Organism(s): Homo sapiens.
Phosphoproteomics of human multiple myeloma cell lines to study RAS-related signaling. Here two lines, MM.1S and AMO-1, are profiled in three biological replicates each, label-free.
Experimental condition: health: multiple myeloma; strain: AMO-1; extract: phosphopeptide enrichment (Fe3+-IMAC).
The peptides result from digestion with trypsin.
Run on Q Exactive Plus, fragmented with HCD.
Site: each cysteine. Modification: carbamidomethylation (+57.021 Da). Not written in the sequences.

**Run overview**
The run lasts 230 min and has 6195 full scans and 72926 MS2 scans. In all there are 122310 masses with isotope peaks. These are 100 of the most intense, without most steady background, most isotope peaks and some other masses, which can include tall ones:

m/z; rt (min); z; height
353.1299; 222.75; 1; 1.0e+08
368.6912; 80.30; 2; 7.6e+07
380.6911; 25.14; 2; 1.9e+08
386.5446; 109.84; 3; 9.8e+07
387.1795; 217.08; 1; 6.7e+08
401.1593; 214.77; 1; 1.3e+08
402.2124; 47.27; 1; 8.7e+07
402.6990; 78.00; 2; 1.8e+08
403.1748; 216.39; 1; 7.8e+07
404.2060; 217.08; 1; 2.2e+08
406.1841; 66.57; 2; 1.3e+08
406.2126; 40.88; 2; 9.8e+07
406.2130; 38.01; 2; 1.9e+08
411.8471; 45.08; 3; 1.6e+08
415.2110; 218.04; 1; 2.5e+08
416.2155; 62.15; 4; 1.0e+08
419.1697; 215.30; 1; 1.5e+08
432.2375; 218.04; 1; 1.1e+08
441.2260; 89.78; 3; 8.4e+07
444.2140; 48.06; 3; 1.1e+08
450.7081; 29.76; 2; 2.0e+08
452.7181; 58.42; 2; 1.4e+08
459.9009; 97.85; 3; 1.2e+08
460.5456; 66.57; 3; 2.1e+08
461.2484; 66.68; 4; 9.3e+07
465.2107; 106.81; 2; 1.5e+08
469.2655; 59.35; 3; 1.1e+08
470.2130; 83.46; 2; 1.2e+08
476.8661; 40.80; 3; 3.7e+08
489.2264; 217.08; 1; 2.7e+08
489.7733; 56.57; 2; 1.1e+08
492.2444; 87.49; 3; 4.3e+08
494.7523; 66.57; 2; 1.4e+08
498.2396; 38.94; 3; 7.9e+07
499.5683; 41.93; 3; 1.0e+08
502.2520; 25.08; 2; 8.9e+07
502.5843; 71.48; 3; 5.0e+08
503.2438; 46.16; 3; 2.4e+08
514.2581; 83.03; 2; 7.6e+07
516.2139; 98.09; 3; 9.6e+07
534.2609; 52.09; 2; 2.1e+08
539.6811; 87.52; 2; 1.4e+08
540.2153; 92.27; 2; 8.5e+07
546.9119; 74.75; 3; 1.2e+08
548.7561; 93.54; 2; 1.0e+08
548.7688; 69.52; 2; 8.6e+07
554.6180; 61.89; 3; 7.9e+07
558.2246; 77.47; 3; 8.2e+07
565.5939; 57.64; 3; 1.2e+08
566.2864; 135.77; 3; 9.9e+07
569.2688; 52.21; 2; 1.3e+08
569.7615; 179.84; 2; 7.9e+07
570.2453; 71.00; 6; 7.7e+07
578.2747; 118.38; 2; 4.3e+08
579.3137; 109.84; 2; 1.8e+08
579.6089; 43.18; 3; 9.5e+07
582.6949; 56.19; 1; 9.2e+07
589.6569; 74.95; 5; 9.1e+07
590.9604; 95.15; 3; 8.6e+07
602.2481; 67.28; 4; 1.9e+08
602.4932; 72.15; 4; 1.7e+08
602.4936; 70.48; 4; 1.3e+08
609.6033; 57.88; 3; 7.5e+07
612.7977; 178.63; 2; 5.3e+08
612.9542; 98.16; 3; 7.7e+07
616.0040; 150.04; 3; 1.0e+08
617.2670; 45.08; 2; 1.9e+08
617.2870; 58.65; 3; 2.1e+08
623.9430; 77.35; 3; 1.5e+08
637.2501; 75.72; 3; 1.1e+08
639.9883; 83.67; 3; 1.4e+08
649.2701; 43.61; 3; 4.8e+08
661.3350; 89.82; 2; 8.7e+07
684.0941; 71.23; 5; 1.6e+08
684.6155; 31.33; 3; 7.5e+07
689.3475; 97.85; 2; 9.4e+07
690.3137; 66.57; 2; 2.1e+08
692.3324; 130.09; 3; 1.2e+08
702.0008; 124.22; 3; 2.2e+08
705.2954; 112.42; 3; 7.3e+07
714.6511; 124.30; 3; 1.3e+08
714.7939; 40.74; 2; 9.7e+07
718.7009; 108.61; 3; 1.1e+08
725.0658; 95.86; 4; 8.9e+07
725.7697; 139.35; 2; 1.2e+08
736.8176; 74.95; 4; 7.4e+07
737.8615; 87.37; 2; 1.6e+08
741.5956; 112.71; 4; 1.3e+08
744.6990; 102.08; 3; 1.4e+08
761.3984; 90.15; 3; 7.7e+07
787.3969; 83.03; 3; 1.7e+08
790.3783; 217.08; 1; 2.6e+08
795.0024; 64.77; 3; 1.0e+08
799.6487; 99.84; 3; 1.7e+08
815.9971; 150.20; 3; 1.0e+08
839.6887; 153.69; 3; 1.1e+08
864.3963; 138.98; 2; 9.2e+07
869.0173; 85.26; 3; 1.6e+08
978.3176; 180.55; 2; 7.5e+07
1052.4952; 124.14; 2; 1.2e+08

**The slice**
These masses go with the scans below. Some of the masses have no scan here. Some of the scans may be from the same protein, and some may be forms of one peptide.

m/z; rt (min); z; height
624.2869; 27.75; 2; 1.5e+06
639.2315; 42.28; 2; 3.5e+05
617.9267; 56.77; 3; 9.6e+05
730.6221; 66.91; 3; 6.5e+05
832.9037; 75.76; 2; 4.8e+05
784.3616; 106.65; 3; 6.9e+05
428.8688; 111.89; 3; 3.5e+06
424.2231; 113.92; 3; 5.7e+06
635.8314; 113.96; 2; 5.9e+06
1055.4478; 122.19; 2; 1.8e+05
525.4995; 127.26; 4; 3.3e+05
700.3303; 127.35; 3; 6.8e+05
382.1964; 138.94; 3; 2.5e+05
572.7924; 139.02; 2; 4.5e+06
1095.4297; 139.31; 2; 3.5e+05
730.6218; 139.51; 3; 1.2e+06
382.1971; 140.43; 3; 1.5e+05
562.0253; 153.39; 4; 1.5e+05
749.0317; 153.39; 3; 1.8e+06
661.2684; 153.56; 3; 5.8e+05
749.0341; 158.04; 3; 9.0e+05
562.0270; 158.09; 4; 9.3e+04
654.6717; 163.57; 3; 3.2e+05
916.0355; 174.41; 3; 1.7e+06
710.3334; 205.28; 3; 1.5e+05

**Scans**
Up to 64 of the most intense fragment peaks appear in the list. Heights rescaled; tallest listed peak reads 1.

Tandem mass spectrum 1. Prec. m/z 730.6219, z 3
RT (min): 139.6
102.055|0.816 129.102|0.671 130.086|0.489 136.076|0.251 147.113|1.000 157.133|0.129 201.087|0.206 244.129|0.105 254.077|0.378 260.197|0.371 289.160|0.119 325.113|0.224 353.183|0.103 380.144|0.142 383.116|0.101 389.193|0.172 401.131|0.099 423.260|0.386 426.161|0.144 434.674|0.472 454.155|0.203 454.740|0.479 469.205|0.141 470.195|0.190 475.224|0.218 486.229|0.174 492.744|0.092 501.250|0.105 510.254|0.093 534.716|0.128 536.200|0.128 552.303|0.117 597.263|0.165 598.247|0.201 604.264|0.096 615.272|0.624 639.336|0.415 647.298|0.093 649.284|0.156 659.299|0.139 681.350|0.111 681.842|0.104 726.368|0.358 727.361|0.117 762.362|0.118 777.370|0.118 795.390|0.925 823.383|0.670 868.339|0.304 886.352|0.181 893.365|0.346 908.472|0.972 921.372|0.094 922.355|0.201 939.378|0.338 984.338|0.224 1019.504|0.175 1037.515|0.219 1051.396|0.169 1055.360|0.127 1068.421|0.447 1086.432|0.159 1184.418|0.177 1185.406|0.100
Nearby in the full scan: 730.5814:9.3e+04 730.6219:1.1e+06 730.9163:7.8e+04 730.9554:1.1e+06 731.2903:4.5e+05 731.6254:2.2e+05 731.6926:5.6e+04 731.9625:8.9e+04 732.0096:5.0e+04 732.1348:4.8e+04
Fragment assignments: 147.11 [y1]; 908.47 [y8-H3PO4]; 795.39 [y7-H3PO4]; 102.06 [imm E]; 129.10 [y1-H2O]; 615.27 [b5]; 130.09 [y1-NH3]; 454.74 [y8-H3PO4 2+]; 639.34 [y5]; 423.26 [y3]; 260.20 [y2]; 726.37 [y6]; 893.37 [y7]; 136.08 [imm Y]; 984.34 [b8]; 1037.52 [y9-H3PO4]; 201.09 [internal AE]; 598.25 [b5-NH3]; 886.35 [b8-H3PO4]; 1184.42 [b10]; 486.23 [b4]; 597.26 [b5-H2O]; 1086.43 [b10-H3PO4]; 380.14 [internal SEY]; 469.21 [b4-NH3]; 1055.36 [b9]; 552.30 [y4]; 244.13 [b2]
Putative IDs:
1. KDNQES(ph)SDAELS(ph)SSEYIK (leaning, 70%)
2. KDNQESS(ph)DAELS(ph)SSEYIK (doubtful, 25%)
Positional isomers that this scan does not fully resolve.
Source protein: Chromosome alignment-maintaining phosphoprotein 1 (CHAMP1, Q96JM3)

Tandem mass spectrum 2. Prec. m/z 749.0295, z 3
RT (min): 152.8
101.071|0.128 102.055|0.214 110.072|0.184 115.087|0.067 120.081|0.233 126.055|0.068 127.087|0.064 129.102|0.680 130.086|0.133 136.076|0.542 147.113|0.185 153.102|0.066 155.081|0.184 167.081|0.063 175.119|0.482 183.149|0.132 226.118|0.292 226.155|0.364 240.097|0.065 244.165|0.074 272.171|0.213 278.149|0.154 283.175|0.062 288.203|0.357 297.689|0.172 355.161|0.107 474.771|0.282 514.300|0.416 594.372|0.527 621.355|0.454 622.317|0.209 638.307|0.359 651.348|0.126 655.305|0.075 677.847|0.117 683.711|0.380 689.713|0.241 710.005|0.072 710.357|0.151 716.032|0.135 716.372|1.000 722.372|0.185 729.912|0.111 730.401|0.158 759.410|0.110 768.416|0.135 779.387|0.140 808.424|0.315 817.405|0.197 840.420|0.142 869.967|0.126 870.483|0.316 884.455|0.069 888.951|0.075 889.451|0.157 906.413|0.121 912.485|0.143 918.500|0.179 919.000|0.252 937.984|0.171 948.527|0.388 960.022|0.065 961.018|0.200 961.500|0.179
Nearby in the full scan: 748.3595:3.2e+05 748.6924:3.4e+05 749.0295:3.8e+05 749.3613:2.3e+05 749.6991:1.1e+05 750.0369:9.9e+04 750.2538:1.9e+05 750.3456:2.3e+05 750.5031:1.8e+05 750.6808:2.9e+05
Fragment assignments: 716.37 [p-H3PO4 3+]; 175.12 [y1]; 621.36 [b12-H3PO4 2+]; 514.30 [y4]; 226.16 [b2]; 288.20 [y2]; 808.42 [y8-H3PO4]; 226.12 [internal PAG]; 102.06 [imm E]; 817.41 [b16-H3PO4 2+]; 710.36 [b13-NH3 2+]; 779.39 [y14-H3PO4 2+]; 906.41 [y8]; 884.46 [y16-H3PO4 2+]; 283.18 [b3]
Putative IDs:
1. KPGPPLSPEIRS(ph)PAGS(ph)PELR (leaning, 80%)
2. KPGPPLS(ph)PEIRSPAGS(ph)PELR (doubtful, 5%)
Positional isomers that this scan does not fully resolve.
Source protein: Chromosome alignment-maintaining phosphoprotein 1 (CHAMP1, Q96JM3)

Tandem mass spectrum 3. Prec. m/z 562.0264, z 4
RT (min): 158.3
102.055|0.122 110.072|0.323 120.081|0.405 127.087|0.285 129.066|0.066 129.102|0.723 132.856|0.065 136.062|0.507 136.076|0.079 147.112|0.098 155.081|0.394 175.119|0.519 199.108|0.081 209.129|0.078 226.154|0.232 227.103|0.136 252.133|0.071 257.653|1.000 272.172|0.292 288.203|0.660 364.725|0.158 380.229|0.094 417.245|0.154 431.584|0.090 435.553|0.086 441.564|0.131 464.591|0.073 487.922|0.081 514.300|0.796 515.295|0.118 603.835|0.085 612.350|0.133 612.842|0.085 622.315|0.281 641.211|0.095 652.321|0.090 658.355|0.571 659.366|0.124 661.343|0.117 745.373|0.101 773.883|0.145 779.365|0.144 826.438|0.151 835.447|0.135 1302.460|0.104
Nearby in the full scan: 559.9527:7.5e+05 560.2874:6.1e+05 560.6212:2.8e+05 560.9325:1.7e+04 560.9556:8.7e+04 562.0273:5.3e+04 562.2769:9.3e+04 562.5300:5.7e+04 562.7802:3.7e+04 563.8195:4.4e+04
Fragment assignments: 257.65 [y4 2+]; 514.30 [y4]; 288.20 [y2]; 658.36 [y6]; 175.12 [y1]; 155.08 [internal PG]; 127.09 [internal PG-CO]; 226.15 [b2]; 417.25 [y3]; 826.44 [y8]; 773.88 [b15-H3PO4 2+]; 779.37 [y14-H3PO4 2+]; 227.10 [internal PE]; 102.06 [imm E]; 661.34 [b12-H3PO4 2+]; 745.37 [b14-H3PO4 2+]; 380.23 [b4]; 199.11 [internal PE-CO]; 209.13 [y3 2+]; 252.13 [internal PGP]; 129.07 [internal AG]
Putative IDs:
1. KPGPPLS(ph)PEIRS(ph)PAGSPELR (confident, 99%)
Source protein: Chromosome alignment-maintaining phosphoprotein 1 (CHAMP1, Q96JM3)

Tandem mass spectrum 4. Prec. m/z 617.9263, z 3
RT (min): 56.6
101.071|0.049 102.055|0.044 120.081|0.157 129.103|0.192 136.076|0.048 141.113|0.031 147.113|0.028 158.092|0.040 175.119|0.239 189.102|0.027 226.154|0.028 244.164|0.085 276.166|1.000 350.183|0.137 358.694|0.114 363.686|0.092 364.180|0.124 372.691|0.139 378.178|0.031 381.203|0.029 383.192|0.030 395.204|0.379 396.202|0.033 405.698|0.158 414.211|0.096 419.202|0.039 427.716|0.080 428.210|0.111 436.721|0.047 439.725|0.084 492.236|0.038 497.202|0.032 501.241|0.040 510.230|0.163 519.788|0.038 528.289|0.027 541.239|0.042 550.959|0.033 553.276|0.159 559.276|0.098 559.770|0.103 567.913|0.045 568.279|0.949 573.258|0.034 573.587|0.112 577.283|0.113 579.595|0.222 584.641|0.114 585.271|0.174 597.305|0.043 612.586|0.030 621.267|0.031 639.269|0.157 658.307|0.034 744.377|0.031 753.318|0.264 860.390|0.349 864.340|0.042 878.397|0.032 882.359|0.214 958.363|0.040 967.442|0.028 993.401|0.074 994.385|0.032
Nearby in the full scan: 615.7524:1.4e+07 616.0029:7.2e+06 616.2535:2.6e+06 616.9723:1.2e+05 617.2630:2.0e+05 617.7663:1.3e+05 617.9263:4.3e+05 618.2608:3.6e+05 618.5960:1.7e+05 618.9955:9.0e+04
Fragment assignments: 395.20 [y3]; 753.32 [y6]; 175.12 [y1]; 882.36 [y7]; 585.27 [p-H3PO4 3+]; 510.23 [y4]; 120.08 [imm F]; 639.27 [y5]; 372.69 [b6-H3PO4 2+]; 101.07 [a1]; 136.08 [imm Y]; 436.72 [b7-H3PO4 2+]; 102.06 [imm E]; 597.31 [b5-H3PO4]; 864.34 [y7-H2O]; 158.09 [y1-NH3]; 501.24 [b8-H3PO4 2+]; 497.20 [y8-NH3 2+]; 621.27 [y5-H2O]; 744.38 [b6-H3PO4]; 378.18 [y3-NH3]; 528.29 [b4]
Putative IDs:
1. QRKDS(ph)FQENEDGYR (confident, 99%)
Source protein: Terminal uridylyltransferase 7 (TUT7, Q5VYS8)

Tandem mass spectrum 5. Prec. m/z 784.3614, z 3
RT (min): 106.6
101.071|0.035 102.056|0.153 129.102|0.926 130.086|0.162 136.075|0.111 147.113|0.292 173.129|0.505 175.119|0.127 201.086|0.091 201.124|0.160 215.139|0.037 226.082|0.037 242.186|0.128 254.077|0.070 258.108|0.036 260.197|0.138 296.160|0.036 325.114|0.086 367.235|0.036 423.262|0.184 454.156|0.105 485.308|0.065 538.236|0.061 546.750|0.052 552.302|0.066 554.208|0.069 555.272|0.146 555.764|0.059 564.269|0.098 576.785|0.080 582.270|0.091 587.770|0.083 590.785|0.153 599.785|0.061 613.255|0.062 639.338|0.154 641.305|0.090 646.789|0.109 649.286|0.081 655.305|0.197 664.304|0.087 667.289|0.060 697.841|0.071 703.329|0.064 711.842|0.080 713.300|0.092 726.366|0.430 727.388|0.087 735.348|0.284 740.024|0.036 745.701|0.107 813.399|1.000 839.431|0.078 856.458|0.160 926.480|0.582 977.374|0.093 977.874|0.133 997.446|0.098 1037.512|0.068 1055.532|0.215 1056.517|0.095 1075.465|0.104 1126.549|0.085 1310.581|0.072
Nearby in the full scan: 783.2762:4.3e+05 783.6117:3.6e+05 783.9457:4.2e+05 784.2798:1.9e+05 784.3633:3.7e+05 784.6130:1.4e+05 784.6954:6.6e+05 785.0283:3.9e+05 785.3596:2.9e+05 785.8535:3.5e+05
Fragment assignments: 813.40 [y7]; 129.10 [y1-H2O]; 926.48 [y8]; 173.13 [internal LS-CO]; 726.37 [y6]; 147.11 [y1]; 1055.53 [y9]; 423.26 [y3]; 130.09 [y1-NH3]; 201.12 [internal LS]; 856.46 [b7]; 639.34 [y5]; 102.06 [imm E]; 555.27 [y10-NH3 2+]; 260.20 [y2]; 242.19 [b2]; 136.08 [imm Y]; 997.45 [b18-H3PO4 2+]; 564.27 [b10-H3PO4 2+]; 713.30 [b12 2+]; 201.09 [internal AE]; 664.30 [b12-H3PO4 2+]; 1126.55 [y10]; 839.43 [b7-NH3]; 1037.51 [y9-H2O]; 552.30 [y4]; 485.31 [b4]; 613.26 [b10 2+]; 599.79 [b11-H3PO4 2+]; 258.11 [internal QE]; 101.07 [imm Q]
Putative IDs:
1. LKKDNQES(ph)SDAELSSSEYIK (tentative, 55%)
2. LKKDNQESS(ph)DAELSSSEYIK (tentative, 45%)
Positional isomers that this scan does not fully resolve.
Source protein: Chromosome alignment-maintaining phosphoprotein 1 (CHAMP1, Q96JM3)

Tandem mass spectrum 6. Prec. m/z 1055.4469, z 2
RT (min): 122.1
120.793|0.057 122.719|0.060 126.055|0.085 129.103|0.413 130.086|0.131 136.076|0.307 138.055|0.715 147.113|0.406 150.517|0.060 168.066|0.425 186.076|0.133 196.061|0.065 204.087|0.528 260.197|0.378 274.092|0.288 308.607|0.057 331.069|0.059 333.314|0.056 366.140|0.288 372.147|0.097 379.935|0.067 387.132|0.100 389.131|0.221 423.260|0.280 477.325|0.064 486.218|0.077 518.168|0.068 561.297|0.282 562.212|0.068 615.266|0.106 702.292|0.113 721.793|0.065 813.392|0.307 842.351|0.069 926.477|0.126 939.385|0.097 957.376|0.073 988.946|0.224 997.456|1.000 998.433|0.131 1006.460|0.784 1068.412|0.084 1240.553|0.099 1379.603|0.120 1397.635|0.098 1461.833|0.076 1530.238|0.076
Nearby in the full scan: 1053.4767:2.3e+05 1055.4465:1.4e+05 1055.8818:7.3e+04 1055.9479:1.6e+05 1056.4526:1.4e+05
Fragment assignments: 1006.46 [p-H3PO4 2+]; 129.10 [y1-H2O]; 147.11 [y1]; 260.20 [y2]; 813.39 [y7]; 136.08 [imm Y]; 423.26 [y3]; 130.09 [y1-NH3]; 926.48 [y8]; 702.29 [b6]; 615.27 [b5]; 1397.64 [y13-H3PO4]; 372.15 [internal NQE]; 486.22 [b4]; 957.38 [b9-H3PO4]
Putative IDs:
1. KDNQESS(ph)DAELSSSEYIK (leaning, 75%)
2. KDNQES(ph)SDAELSSSEYIK (doubtful, 15%)
Positional isomers that this scan does not fully resolve.
Source protein: Chromosome alignment-maintaining phosphoprotein 1 (CHAMP1, Q96JM3)

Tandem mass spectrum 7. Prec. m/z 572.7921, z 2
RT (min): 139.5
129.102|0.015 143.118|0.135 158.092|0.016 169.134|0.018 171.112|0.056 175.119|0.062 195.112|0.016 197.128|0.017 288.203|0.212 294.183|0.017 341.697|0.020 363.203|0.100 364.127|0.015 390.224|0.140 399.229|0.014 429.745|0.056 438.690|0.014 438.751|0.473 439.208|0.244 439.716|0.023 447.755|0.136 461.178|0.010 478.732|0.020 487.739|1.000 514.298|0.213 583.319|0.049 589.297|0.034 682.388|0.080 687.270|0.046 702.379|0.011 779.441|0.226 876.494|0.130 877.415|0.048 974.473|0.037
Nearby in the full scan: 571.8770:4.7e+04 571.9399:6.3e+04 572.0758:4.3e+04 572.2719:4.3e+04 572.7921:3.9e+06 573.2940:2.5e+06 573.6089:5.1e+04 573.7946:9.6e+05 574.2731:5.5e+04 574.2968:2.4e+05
Fragment assignments: 487.74 [y8 2+]; 438.75 [y8-H3PO4 2+]; 439.21 [y7 2+]; 779.44 [y7-H3PO4]; 514.30 [y4]; 288.20 [y2]; 390.22 [y7-H3PO4 2+]; 143.12 [a2]; 876.49 [y8-H3PO4]; 682.39 [y6-H3PO4]; 175.12 [y1]; 171.11 [b2]; 583.32 [y5-H3PO4]; 877.42 [y7]; 687.27 [internal PPVS(ph)PE]; 974.47 [y8]; 341.70 [y6-H3PO4 2+]; 478.73 [y8-H2O 2+]; 169.13 [internal VP-CO]; 294.18 [internal VPP]; 197.13 [internal VP]; 195.11 [internal PP]; 158.09 [y1-NH3]; 364.13 [internal PVS(ph)]; 461.18 [internal PPVS(ph)]
Putative IDs:
1. AVPPVS(ph)PELR (confident, 99%)
Source protein: Chromosome alignment-maintaining phosphoprotein 1 (CHAMP1, Q96JM3)

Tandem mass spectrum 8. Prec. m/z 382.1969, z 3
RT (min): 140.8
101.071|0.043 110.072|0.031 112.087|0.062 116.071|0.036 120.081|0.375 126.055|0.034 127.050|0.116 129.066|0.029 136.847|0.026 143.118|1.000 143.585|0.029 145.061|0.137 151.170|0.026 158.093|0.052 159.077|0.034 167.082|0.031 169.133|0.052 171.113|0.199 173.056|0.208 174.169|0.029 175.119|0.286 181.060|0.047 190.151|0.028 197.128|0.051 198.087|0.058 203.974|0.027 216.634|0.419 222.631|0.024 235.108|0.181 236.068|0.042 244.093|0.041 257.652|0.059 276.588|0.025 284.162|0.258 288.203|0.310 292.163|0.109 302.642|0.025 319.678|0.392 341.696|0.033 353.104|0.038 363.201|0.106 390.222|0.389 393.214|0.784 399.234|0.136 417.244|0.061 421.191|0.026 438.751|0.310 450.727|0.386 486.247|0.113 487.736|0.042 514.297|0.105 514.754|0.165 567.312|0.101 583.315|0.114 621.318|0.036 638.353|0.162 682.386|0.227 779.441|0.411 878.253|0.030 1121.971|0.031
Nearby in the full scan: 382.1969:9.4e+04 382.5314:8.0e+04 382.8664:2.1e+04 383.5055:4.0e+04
Same neutral mass as scan 7, in a different charge state. Recurring here: that scan's b2, y1, y2, y4 and y8 2+.
Fragment assignments: 143.12 [a2]; 779.44 [y7-H3PO4]; 390.22 [y7-H3PO4 2+]; 438.75 [y8-H3PO4 2+]; 288.20 [y2]; 175.12 [y1]; 682.39 [y6-H3PO4]; 171.11 [b2]; 399.23 [y3-H2O]; 583.32 [y5-H3PO4]; 292.16 [y5-H3PO4 2+]; 514.30 [y4]; 112.09 [imm R-NH3]; 417.24 [y3]; 257.65 [y4 2+]; 169.13 [internal VP-CO]; 158.09 [y1-NH3]; 197.13 [internal VP]; 487.74 [y8 2+]; 341.70 [y6-H3PO4 2+]
Putative IDs:
1. AVPPVS(ph)PELR (confident, 99%)
Source protein: Chromosome alignment-maintaining phosphoprotein 1 (CHAMP1, Q96JM3)

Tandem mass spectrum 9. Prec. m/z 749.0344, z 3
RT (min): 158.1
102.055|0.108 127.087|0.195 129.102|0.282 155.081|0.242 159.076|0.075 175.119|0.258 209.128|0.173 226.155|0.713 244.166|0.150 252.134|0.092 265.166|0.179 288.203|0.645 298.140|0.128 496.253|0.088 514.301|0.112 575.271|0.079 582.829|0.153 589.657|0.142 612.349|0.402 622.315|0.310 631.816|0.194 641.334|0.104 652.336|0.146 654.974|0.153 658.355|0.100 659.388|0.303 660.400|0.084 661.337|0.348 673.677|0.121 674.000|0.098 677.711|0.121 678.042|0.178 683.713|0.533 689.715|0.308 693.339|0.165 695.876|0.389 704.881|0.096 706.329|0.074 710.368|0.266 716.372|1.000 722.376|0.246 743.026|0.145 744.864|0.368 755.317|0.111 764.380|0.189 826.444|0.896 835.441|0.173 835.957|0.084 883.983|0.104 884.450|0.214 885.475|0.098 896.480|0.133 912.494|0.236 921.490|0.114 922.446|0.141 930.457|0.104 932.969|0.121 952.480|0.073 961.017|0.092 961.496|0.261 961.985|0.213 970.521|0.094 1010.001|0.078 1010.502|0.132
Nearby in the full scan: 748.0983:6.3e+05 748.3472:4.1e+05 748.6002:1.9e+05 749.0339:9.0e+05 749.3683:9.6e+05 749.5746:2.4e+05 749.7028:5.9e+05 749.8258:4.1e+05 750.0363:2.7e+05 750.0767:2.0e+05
The same neutral mass as scan 3, at another charge and at about the same time. Shared peaks include scan 3's b2, y1, y2, y3 2+, y4, y6 and y8.
Fragment assignments: 716.37 [p-H3PO4 3+]; 826.44 [y8]; 226.16 [b2]; 288.20 [y2]; 695.88 [y13-H3PO4 2+]; 744.86 [y13 2+]; 661.34 [b12-H3PO4 2+]; 659.39 [b7-H3PO4]; 175.12 [y1]; 155.08 [internal PG]; 884.45 [y16-H3PO4 2+]; 127.09 [internal PG-CO]; 631.82 [y11 2+]; 265.17 [b3-H2O]; 209.13 [y3 2+]; 582.83 [y11-H3PO4 2+]; 654.97 [y17 3+]; 743.03 [p-H2O 3+]; 1010.50 [y19-H3PO4 2+ M+1]; 932.97 [y17-H3PO4 2+]; 514.30 [y4]; 102.06 [imm E]; 930.46 [b18-H3PO4 2+]; 658.36 [y6]; 885.48 [b9-H3PO4]; 252.13 [internal PGP]; 575.27 [y10 2+]; 1010.00 [y19-H3PO4 2+]; 706.33 [y19 3+]
Putative IDs:
1. KPGPPLS(ph)PEIRS(ph)PAGSPELR (confident, 99%)
Source protein: Chromosome alignment-maintaining phosphoprotein 1 (CHAMP1, Q96JM3)

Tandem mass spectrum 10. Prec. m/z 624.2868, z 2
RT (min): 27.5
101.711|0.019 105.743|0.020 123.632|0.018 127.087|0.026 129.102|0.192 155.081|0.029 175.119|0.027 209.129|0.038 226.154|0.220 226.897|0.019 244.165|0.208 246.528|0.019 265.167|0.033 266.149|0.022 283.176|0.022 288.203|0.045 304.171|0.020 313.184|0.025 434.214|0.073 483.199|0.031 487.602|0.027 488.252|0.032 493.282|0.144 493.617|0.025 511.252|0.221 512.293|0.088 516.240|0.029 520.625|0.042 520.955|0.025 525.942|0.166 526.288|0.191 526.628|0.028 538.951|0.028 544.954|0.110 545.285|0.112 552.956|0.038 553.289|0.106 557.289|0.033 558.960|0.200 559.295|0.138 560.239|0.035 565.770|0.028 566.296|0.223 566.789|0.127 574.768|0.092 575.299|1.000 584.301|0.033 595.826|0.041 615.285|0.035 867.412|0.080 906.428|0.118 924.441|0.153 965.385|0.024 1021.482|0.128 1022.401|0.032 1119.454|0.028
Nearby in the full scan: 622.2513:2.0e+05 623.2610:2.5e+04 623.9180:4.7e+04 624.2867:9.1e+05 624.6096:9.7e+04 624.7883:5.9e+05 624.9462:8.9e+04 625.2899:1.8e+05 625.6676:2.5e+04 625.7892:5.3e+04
Fragment assignments: 575.30 [p-H3PO4 2+]; 511.25 [y11-H3PO4 2+]; 226.15 [b2]; 244.17 [y2]; 129.10 [y1-H2O]; 924.44 [y10-H3PO4]; 1021.48 [y11-H3PO4]; 906.43 [b10-H3PO4]; 867.41 [y9-H3PO4]; 434.21 [y9-H3PO4 2+]; 209.13 [b2-NH3]; 560.24 [y11 2+]; 615.29 [p-H2O 2+]; 265.17 [b3-H2O]; 1022.40 [y10]; 483.20 [y9 2+]; 155.08 [internal PG]; 1119.45 [y11]; 127.09 [internal PG-CO]; 313.18 [y3-H3PO4]; 965.39 [y9]; 266.15 [b3-NH3]; 283.18 [b3]
Putative IDs:
1. KPGPSGPSES(ph)PK (leaning, 80%)
2. KPGPSGPS(ph)ESPK (doubtful, 5%)
3. something unlisted (doubtful, 15%)
Positional isomers that this scan does not fully resolve.
Source protein: Chromosome alignment-maintaining phosphoprotein 1 (CHAMP1, Q96JM3)

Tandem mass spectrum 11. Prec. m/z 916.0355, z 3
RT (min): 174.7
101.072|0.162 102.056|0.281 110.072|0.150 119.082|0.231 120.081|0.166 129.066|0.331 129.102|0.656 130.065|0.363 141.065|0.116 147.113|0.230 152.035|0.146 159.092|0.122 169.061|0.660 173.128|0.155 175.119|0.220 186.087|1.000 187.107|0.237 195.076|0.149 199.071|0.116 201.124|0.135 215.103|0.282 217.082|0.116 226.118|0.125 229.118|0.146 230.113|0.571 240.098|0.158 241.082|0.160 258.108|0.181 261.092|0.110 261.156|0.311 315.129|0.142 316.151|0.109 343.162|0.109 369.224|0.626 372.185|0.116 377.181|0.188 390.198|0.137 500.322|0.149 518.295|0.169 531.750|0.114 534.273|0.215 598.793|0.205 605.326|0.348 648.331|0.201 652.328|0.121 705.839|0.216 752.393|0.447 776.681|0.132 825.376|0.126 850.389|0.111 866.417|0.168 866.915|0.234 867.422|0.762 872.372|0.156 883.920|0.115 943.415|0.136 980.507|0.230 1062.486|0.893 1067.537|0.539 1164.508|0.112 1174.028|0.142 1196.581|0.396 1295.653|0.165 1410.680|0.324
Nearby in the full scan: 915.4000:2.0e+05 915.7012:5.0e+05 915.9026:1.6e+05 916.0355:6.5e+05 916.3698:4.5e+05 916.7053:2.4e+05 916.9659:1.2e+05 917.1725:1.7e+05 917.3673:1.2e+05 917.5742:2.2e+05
Fragment assignments: 186.09 [b2]; 867.42 [y7]; 169.06 [b2-NH3]; 129.10 [y1-H2O]; 230.11 [internal QE-CO]; 1067.54 [y9]; 752.39 [y6]; 1196.58 [y10]; 605.33 [y5]; 1410.68 [y12]; 261.16 [y2]; 215.10 [internal VD]; 102.06 [imm E]; 187.11 [internal VD-CO]; 980.51 [y8]; 147.11 [y1]; 705.84 [y12 2+]; 534.27 [y9 2+]; 598.79 [y10 2+]; 648.33 [y11 2+]; 258.11 [internal QE]; 518.30 [y4]; 120.08 [imm F]; 1295.65 [y11]; 101.07 [imm Q]; 240.10 [internal QE-H2O]; 173.13 [internal SI-CO]; 229.12 [internal VE]; 315.13 [b3]; 390.20 [y3]; 201.12 [internal SI]; 372.19 [y3-H2O]; 217.08 [internal ES]; 199.07 [internal ES-H2O]; 883.92 [y15 2+]; 850.39 [y7-NH3]; 316.15 [internal VES]; 343.16 [internal QVD]
Putative IDs:
1. GQESS(ph)S(ph)DQEQVDVESIDFSKENK with an M+1 precursor (tentative, 40%)
2. GQES(ph)SS(ph)DQEQVDVESIDFSKENK with an M+1 precursor (doubtful, 30%)
3. GQES(ph)S(ph)SDQEQVDVESIDFSKENK with an M+1 precursor (doubtful, 25%)
Positional isomers that this scan does not fully resolve.
Source protein: Chromosome alignment-maintaining phosphoprotein 1 (CHAMP1, Q96JM3)

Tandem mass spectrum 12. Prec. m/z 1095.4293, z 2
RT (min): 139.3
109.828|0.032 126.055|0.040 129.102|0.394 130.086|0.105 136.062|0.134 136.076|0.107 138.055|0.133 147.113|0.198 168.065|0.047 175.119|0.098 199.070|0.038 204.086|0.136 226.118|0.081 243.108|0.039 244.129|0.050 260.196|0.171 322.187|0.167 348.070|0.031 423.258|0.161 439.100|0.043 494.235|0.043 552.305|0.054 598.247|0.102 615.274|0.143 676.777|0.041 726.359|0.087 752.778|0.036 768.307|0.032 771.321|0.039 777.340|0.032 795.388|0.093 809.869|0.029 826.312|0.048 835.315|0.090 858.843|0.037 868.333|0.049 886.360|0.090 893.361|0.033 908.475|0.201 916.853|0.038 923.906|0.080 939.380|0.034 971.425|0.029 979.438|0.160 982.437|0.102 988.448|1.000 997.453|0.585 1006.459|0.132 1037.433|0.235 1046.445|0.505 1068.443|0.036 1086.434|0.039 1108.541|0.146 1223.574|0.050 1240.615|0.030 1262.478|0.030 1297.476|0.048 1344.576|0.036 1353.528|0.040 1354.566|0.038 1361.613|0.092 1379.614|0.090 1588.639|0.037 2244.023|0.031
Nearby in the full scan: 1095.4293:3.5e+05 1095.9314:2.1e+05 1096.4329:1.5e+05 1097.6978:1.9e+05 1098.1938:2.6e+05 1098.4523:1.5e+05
Fragment assignments: 988.45 [y8-H2O]; 1046.45 [p-H3PO4 2+]; 129.10 [y1-H2O]; 908.48 [y8-H3PO4]; 147.11 [y1]; 260.20 [y2]; 423.26 [y3]; 1108.54 [y10-H3PO4]; 615.27 [b5]; 1006.46 [y8]; 136.08 [imm Y]; 130.09 [y1-NH3]; 598.25 [b5-NH3]; 795.39 [y7-H3PO4]; 886.36 [b8-H3PO4]; 835.32 [b15-H3PO4 2+]; 726.36 [y6]; 226.12 [b2-H2O]; 552.31 [y4]; 1223.57 [y11-H3PO4]; 244.13 [b2]; 1297.48 [b11]; 771.32 [b7-H3PO4]; 1086.43 [p-H2O 2+]; 243.11 [internal NQ]; 916.85 [y15 2+]; 893.36 [y7]
Putative IDs:
1. KDNQESS(ph)DAELS(ph)SSEYIK (tentative, 55%)
2. KDNQES(ph)SDAELS(ph)SSEYIK (doubtful, 20%)
3. KDNQESS(ph)DAELSSS(ph)EYIK (doubtful, 10%)
4. KDNQESS(ph)DAELSS(ph)SEYIK (doubtful, 10%)
Positional isomers that this scan does not fully resolve.
Source protein: Chromosome alignment-maintaining phosphoprotein 1 (CHAMP1, Q96JM3)

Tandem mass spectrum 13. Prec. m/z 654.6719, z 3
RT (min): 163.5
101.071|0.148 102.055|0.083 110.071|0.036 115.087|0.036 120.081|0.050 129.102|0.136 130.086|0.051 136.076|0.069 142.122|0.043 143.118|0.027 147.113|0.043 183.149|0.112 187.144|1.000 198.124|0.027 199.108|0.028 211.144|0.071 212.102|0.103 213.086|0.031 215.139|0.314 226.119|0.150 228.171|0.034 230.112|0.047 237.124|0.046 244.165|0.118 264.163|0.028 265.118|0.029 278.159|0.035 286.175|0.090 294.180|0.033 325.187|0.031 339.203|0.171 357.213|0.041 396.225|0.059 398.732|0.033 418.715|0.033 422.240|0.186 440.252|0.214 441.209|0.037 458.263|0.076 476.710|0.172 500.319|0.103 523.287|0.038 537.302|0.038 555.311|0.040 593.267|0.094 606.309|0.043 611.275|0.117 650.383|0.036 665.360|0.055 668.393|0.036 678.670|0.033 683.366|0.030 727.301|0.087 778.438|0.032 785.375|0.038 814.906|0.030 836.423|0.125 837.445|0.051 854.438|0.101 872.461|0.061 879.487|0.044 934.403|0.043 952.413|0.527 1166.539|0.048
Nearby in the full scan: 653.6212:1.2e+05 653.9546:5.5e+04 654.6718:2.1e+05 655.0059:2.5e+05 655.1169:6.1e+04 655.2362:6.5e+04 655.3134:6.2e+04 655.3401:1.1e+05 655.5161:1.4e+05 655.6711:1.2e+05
Fragment assignments: 187.14 [a2]; 952.41 [y8]; 215.14 [b2]; 440.25 [b5-H2O]; 476.71 [y8 2+]; 339.20 [b4-H2O]; 226.12 [internal PQ]; 101.07 [imm Q]; 129.10 [y1-H2O]; 244.17 [y2]; 183.15 [internal PI-CO]; 212.10 [internal QT-H2O]; 854.44 [y8-H3PO4]; 286.18 [b3]; 727.30 [y6]; 458.26 [b5]; 211.14 [internal PI]; 130.09 [y1-NH3]; 1166.54 [y10]; 230.11 [internal QT]; 879.49 [b9-H2O]; 147.11 [y1]; 934.40 [y8-H2O]; 357.21 [b4]; 555.31 [b6]; 537.30 [b6-H2O]; 441.21 [internal PQSQ]; 650.38 [b7-H2O]; 668.39 [b7]; 778.44 [b8-H2O]; 199.11 [internal TP]; 198.12 [internal PQ-CO]
Putative IDs:
1. TIAATPIQTLPQSQST(ph)PK (tentative, 45%)
2. TIAATPIQTLPQSQS(ph)TPK (tentative, 40%)
3. TIAATPIQTLPQS(ph)QSTPK (doubtful, 15%)
Positional isomers that this scan does not fully resolve.
Source protein: POU domain, class 2, transcription factor 1 (POU2F1, P14859)

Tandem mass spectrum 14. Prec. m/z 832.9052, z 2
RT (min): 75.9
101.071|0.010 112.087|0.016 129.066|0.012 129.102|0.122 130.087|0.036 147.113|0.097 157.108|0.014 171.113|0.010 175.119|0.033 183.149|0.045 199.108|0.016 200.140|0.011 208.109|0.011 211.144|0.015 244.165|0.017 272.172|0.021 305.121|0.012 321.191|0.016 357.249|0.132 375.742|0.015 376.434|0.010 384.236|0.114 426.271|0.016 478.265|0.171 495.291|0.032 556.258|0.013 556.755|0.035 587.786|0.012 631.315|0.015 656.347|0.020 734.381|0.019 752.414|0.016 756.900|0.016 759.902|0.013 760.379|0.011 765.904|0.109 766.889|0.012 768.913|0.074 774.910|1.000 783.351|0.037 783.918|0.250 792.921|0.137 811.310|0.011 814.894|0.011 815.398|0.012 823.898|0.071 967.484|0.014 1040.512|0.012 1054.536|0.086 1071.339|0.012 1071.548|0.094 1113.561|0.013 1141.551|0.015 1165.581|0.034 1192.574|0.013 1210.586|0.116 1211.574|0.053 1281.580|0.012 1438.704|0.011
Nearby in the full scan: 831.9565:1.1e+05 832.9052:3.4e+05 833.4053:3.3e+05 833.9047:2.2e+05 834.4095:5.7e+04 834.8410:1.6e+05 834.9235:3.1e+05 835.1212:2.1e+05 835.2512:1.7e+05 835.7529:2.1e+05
Fragment assignments: 783.92 [p-H3PO4 2+]; 357.25 [y3]; 129.10 [y1-H2O]; 1210.59 [b13-H3PO4]; 384.24 [b3]; 147.11 [y1]; 1054.54 [b11]; 823.90 [p-H2O 2+]; 130.09 [y1-NH3]; 734.38 [b7-H2O]; 426.27 [y4-H3PO4]; 752.41 [b7]; 112.09 [imm R-NH3]; 1141.55 [b12]; 967.48 [b10]; 1113.56 [a12]; 1281.58 [y13]
Putative IDs:
1. RINPPSSGGTSSS(ph)PIK (fairly confident, 90%)
Source protein: POU domain, class 2, transcription factor 1 (POU2F1, P14859)

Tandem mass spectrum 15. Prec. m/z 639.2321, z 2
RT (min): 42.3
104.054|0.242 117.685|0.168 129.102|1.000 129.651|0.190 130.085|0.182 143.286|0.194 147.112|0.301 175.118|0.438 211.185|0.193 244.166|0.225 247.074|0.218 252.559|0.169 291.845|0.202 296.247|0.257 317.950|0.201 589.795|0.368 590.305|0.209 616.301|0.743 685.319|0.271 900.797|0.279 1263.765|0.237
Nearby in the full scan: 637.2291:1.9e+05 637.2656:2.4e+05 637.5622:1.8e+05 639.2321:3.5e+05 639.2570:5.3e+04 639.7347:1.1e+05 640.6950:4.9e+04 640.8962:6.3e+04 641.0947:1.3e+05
Fragment assignments: 616.30 [y5]; 175.12 [y1]; 685.32 [y6-H3PO4]; 104.05 [imm M]; 247.07 [b2]
Putative IDs:
1. MDM(ox)TS(ph)PEQSR (fairly confident, 90%)
Source protein: Chromosome alignment-maintaining phosphoprotein 1 (CHAMP1, Q96JM3)

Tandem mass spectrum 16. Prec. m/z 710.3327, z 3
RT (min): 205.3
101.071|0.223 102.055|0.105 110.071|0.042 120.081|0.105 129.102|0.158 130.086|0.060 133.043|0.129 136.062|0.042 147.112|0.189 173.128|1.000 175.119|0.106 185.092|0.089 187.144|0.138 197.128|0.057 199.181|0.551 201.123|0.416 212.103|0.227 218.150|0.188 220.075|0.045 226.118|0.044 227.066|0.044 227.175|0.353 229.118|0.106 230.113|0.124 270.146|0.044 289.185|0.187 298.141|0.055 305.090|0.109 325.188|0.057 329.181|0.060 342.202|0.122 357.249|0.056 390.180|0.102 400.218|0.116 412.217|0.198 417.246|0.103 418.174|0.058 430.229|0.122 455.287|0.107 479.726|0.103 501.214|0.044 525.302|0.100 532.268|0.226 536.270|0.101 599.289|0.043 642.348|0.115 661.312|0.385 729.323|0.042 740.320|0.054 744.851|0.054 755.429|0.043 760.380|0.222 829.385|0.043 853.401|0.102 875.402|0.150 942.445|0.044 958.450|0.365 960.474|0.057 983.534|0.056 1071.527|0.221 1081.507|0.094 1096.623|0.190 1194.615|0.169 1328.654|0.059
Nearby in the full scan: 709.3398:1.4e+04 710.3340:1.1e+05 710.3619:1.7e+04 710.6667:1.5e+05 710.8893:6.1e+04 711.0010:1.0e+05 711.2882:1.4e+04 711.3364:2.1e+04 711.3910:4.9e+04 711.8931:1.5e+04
Fragment assignments: 173.13 [a2]; 199.18 [internal LL-CO]; 201.12 [b2]; 661.31 [y6]; 958.45 [y9-H3PO4]; 227.18 [internal LL]; 212.10 [internal QT-H2O]; 532.27 [y5]; 101.07 [imm Q]; 760.38 [y7]; 1071.53 [y10-H3PO4]; 412.22 [b4-H2O]; 147.11 [y1]; 218.15 [y2]; 289.19 [y3]; 129.10 [y1-H2O]; 875.40 [y8]; 133.04 [imm C(cam)]; 230.11 [internal QT]; 430.23 [b4]; 400.22 [y4-NH3]; 305.09 [internal CSG]; 229.12 [internal VE]; 102.06 [imm E]; 417.25 [y4]; 479.73 [y9-H3PO4 2+]; 536.27 [y10-H3PO4 2+]; 525.30 [b5-H2O]; 130.09 [y1-NH3]; 329.18 [b3]; 1328.65 [y13-H3PO4]; 418.17 [internal ICSG]; 960.47 [b9]; 744.85 [y14-H3PO4 2+]; 829.39 [b8-H2O]
Putative IDs:
1. SIQTICSGLLT(ph)DVEDQAAK (confident, 99%)
Source protein: Lysine-specific demethylase RSBN1L (RSBN1L, Q6PCB5)

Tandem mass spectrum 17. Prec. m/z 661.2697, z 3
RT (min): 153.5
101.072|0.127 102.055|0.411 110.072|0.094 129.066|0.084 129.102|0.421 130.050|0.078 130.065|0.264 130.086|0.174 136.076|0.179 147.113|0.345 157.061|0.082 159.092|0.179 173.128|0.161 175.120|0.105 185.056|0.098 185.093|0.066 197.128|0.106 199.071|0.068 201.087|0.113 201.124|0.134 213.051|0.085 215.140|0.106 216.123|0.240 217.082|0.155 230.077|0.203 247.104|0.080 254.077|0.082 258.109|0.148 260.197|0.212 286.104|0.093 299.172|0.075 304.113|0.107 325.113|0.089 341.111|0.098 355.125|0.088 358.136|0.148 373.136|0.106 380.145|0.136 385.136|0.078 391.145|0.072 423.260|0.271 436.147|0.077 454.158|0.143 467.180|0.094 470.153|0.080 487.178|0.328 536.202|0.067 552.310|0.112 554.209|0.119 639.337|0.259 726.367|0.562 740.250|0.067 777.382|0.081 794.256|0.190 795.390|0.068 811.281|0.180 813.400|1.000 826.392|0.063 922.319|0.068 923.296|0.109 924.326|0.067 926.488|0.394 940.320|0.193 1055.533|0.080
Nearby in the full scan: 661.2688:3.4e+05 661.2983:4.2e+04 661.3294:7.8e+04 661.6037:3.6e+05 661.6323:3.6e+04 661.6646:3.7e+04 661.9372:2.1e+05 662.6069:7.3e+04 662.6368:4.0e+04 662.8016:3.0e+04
Fragment assignments: 813.40 [y7]; 726.37 [y6]; 129.10 [y1-H2O]; 102.06 [imm E]; 926.49 [y8]; 147.11 [y1]; 487.18 [b4]; 423.26 [y3]; 639.34 [y5]; 260.20 [y2]; 230.08 [b2]; 136.08 [imm Y]; 130.09 [y1-NH3]; 173.13 [internal LS-CO]; 217.08 [internal ES]; 258.11 [internal QE]; 358.14 [b3]; 380.15 [internal SEY]; 201.12 [internal LS]; 101.07 [imm Q]; 201.09 [internal AE]; 304.11 [internal SSE]; 341.11 [b3-NH3]; 467.18 [internal SSEY]; 286.10 [internal SSE-H2O]; 213.05 [b2-NH3]; 1055.53 [y9]; 470.15 [b4-NH3]; 391.15 [internal SSSE]; 199.07 [internal ES-H2O]; 795.39 [y7-H2O]
Putative IDs:
1. DNQESS(ph)DAELSSSEYIK (leaning, 65%)
2. DNQES(ph)SDAELSSSEYIK (doubtful, 35%)
Positional isomers that this scan does not fully resolve.
Source protein: Chromosome alignment-maintaining phosphoprotein 1 (CHAMP1, Q96JM3)

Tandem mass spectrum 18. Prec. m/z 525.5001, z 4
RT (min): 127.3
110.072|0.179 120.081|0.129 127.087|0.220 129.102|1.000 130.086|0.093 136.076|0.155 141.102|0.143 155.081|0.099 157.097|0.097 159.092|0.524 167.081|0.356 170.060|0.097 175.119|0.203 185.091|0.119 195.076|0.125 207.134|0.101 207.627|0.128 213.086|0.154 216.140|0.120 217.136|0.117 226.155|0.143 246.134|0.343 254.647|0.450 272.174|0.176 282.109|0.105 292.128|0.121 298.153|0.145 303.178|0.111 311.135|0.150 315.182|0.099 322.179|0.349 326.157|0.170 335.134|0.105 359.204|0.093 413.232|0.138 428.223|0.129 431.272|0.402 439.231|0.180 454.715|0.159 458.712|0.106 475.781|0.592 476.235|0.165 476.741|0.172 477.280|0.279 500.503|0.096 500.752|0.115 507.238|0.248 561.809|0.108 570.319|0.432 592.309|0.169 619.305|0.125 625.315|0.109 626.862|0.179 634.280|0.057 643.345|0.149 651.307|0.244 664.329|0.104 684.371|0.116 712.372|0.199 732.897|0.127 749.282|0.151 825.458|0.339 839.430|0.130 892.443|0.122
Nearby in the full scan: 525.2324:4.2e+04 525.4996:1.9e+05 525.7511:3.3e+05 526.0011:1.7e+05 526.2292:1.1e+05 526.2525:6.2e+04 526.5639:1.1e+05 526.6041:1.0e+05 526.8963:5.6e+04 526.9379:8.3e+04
Fragment assignments: 129.10 [y1-H2O]; 159.09 [imm W]; 570.32 [y9-H3PO4 2+]; 431.27 [y3]; 322.18 [y5 2+]; 825.46 [y7-H3PO4]; 477.28 [y8-H3PO4 2+]; 651.31 [b7-H3PO4]; 712.37 [y6-H3PO4]; 439.23 [b5-H3PO4]; 626.86 [y10-H3PO4 2+]; 326.16 [b7-H3PO4 2+]; 749.28 [b7]; 643.35 [y5]; 226.16 [b2]; 413.23 [y7-H3PO4 2+]; 207.63 [y3-NH3 2+]; 732.90 [y12-H3PO4 2+]; 619.31 [y9 2+]; 216.14 [y3 2+]; 684.37 [y11-H3PO4 2+]; 157.10 [b3 2+]; 130.09 [y1-NH3]
Putative IDs:
1. KPSGS(ph)PDLWKLS(ph)PDQRK (fairly confident, 85%)
2. KPS(ph)GSPDLWKLS(ph)PDQRK (doubtful, 15%)
Positional isomers that this scan does not fully resolve.
Source protein: Chromosome alignment-maintaining phosphoprotein 1 (CHAMP1, Q96JM3)

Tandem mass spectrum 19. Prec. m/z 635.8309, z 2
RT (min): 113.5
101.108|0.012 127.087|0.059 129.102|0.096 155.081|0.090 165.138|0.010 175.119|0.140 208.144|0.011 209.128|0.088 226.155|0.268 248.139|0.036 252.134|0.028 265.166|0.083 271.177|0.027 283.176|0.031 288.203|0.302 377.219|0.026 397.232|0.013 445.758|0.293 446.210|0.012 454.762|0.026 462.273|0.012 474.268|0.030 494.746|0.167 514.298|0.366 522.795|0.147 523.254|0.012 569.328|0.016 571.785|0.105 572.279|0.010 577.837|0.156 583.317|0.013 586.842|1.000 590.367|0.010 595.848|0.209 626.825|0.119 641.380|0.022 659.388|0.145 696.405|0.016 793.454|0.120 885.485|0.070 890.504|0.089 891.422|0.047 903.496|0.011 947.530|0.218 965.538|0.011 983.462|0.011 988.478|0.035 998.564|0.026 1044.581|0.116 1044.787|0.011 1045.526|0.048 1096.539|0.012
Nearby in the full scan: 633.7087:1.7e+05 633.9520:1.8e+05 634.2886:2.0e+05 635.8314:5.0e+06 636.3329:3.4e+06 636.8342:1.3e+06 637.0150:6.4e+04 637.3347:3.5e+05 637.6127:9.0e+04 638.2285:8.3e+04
Compared with scan 3, this peptide measures about 974.43 Da lighter. Recurring here: that scan's b2, y1, y2 and y4.
Fragment assignments: 586.84 [p-H3PO4 2+]; 514.30 [y4]; 288.20 [y2]; 445.76 [y8-H3PO4 2+]; 226.16 [b2]; 947.53 [y9-H3PO4]; 494.75 [y8 2+]; 522.80 [y10-H3PO4 2+]; 659.39 [b7-H3PO4]; 175.12 [y1]; 793.45 [y7-H3PO4]; 626.83 [p-H2O 2+]; 1044.58 [y10-H3PO4]; 571.79 [y10 2+]; 155.08 [internal PG]; 890.50 [y8-H3PO4]; 209.13 [b2-NH3]; 265.17 [b3-H2O]; 885.49 [b9-H3PO4]; 127.09 [internal PG-CO]; 891.42 [y7]; 988.48 [y8]; 283.18 [b3]; 474.27 [y9-H3PO4 2+]; 252.13 [internal PGP]; 271.18 [y2-NH3]; 998.56 [b10-H3PO4]; 696.41 [y6-H3PO4]; 397.23 [y7-H3PO4 2+]; 583.32 [y5-H3PO4]; 523.25 [y9 2+]; 1096.54 [b10]; 462.27 [internal PGPPL]; 101.11 [a1]; 983.46 [b9]; 208.14 [b2-H2O]; 590.37 [b6]
Putative IDs:
1. KPGPPLS(ph)PEIR (confident, 99%)
Source protein: Chromosome alignment-maintaining phosphoprotein 1 (CHAMP1, Q96JM3)

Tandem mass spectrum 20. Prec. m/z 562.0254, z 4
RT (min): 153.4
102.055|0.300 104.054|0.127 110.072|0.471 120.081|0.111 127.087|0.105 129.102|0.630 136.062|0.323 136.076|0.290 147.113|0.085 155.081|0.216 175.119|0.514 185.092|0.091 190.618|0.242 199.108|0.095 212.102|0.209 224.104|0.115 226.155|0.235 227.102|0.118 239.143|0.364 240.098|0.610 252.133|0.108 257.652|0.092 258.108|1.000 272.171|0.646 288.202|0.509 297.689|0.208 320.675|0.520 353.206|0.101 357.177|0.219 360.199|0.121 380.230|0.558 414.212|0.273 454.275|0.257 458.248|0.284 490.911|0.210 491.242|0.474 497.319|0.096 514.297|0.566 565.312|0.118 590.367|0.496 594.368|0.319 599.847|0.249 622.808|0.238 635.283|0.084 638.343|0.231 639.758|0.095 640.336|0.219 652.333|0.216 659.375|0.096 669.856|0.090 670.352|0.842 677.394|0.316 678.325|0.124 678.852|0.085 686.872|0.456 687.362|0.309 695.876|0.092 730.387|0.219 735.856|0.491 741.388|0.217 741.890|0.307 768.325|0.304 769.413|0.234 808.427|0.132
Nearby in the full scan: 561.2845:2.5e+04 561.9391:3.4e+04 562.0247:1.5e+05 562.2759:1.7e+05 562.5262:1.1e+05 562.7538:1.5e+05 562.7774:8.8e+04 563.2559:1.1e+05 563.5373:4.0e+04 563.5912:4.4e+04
The same precursor as scan 3, but 5 min earlier. A modification may sit on another residue here, which would move the fragments between the two sites. Shared peaks include that scan's b2, b4, y1, y2, y4 and y4 2+.
Fragment assignments: 514.30 [y4]; 380.23 [b4]; 320.68 [y6-H3PO4 2+]; 175.12 [y1]; 288.20 [y2]; 590.37 [b6]; 735.86 [y13-H3PO4 2+]; 239.14 [b5 2+]; 677.39 [b7]; 102.06 [imm E]; 190.62 [b4 2+]; 622.81 [y11-H3PO4 2+]; 226.16 [b2]; 640.34 [y6-H3PO4]; 808.43 [y8-H3PO4]; 252.13 [internal PGP]; 257.65 [y4 2+]
Putative IDs:
1. KPGPPLSPEIRS(ph)PAGS(ph)PELR (confident, 98%)
Source protein: Chromosome alignment-maintaining phosphoprotein 1 (CHAMP1, Q96JM3)

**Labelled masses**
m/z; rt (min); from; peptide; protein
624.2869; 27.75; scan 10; KPGPSGPSES(ph)PK (site uncertain); CHAMP1
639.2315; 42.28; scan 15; MDM(ox)TS(ph)PEQSR; CHAMP1
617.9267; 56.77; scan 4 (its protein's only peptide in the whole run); QRKDS(ph)FQENEDGYR; TUT7 (rests on one peptide)
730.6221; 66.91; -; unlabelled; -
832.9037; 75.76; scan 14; RINPPSSGGTSSS(ph)PIK; POU2F1
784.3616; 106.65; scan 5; LKKDNQES(ph)SDAELSSSEYIK (site uncertain); CHAMP1
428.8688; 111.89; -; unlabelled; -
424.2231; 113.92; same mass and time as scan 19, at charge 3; KPGPPLS(ph)PEIR; CHAMP1
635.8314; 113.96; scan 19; KPGPPLS(ph)PEIR; CHAMP1
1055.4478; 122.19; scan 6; KDNQESS(ph)DAELSSSEYIK (site uncertain); CHAMP1
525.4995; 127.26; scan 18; KPSGS(ph)PDLWKLS(ph)PDQRK (site uncertain); CHAMP1
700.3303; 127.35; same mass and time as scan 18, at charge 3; KPSGS(ph)PDLWKLS(ph)PDQRK (site uncertain); CHAMP1
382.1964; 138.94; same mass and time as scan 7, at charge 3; AVPPVS(ph)PELR; CHAMP1
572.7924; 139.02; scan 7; AVPPVS(ph)PELR; CHAMP1
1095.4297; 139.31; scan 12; KDNQESS(ph)DAELS(ph)SSEYIK (site uncertain); CHAMP1
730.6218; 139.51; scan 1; KDNQES(ph)SDAELS(ph)SSEYIK (site uncertain); CHAMP1
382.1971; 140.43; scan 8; AVPPVS(ph)PELR; CHAMP1
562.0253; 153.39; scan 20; KPGPPLSPEIRS(ph)PAGS(ph)PELR; CHAMP1
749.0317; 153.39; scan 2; KPGPPLSPEIRS(ph)PAGS(ph)PELR (site uncertain); CHAMP1
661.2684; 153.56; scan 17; DNQESS(ph)DAELSSSEYIK (site uncertain); CHAMP1
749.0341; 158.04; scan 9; KPGPPLS(ph)PEIRS(ph)PAGSPELR; CHAMP1
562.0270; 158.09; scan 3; KPGPPLS(ph)PEIRS(ph)PAGSPELR; CHAMP1
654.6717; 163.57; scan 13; TIAATPIQTLPQSQST(ph)PK (site uncertain); POU2F1
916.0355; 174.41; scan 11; GQESS(ph)S(ph)DQEQVDVESIDFSKENK with an M+1 precursor (site uncertain); CHAMP1
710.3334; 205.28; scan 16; SIQTICSGLLT(ph)DVEDQAAK; RSBN1L

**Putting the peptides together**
- Scans 1, 2, 3, 5, 6, 7, 8, 9, 10, 11, 12, 15, 17, 18, 19 and 20: 10 peptides of Chromosome alignment-maintaining phosphoprotein 1 (CHAMP1, Q96JM3). These scans cover residues 411-457, 498-509, 619-638 and 648-680 of its 812 residues.
- Scans 13 and 14: 2 peptides of POU domain, class 2, transcription factor 1 (POU2F1, P14859). These scans cover residues 255-272 and 436-451 of its 743 residues.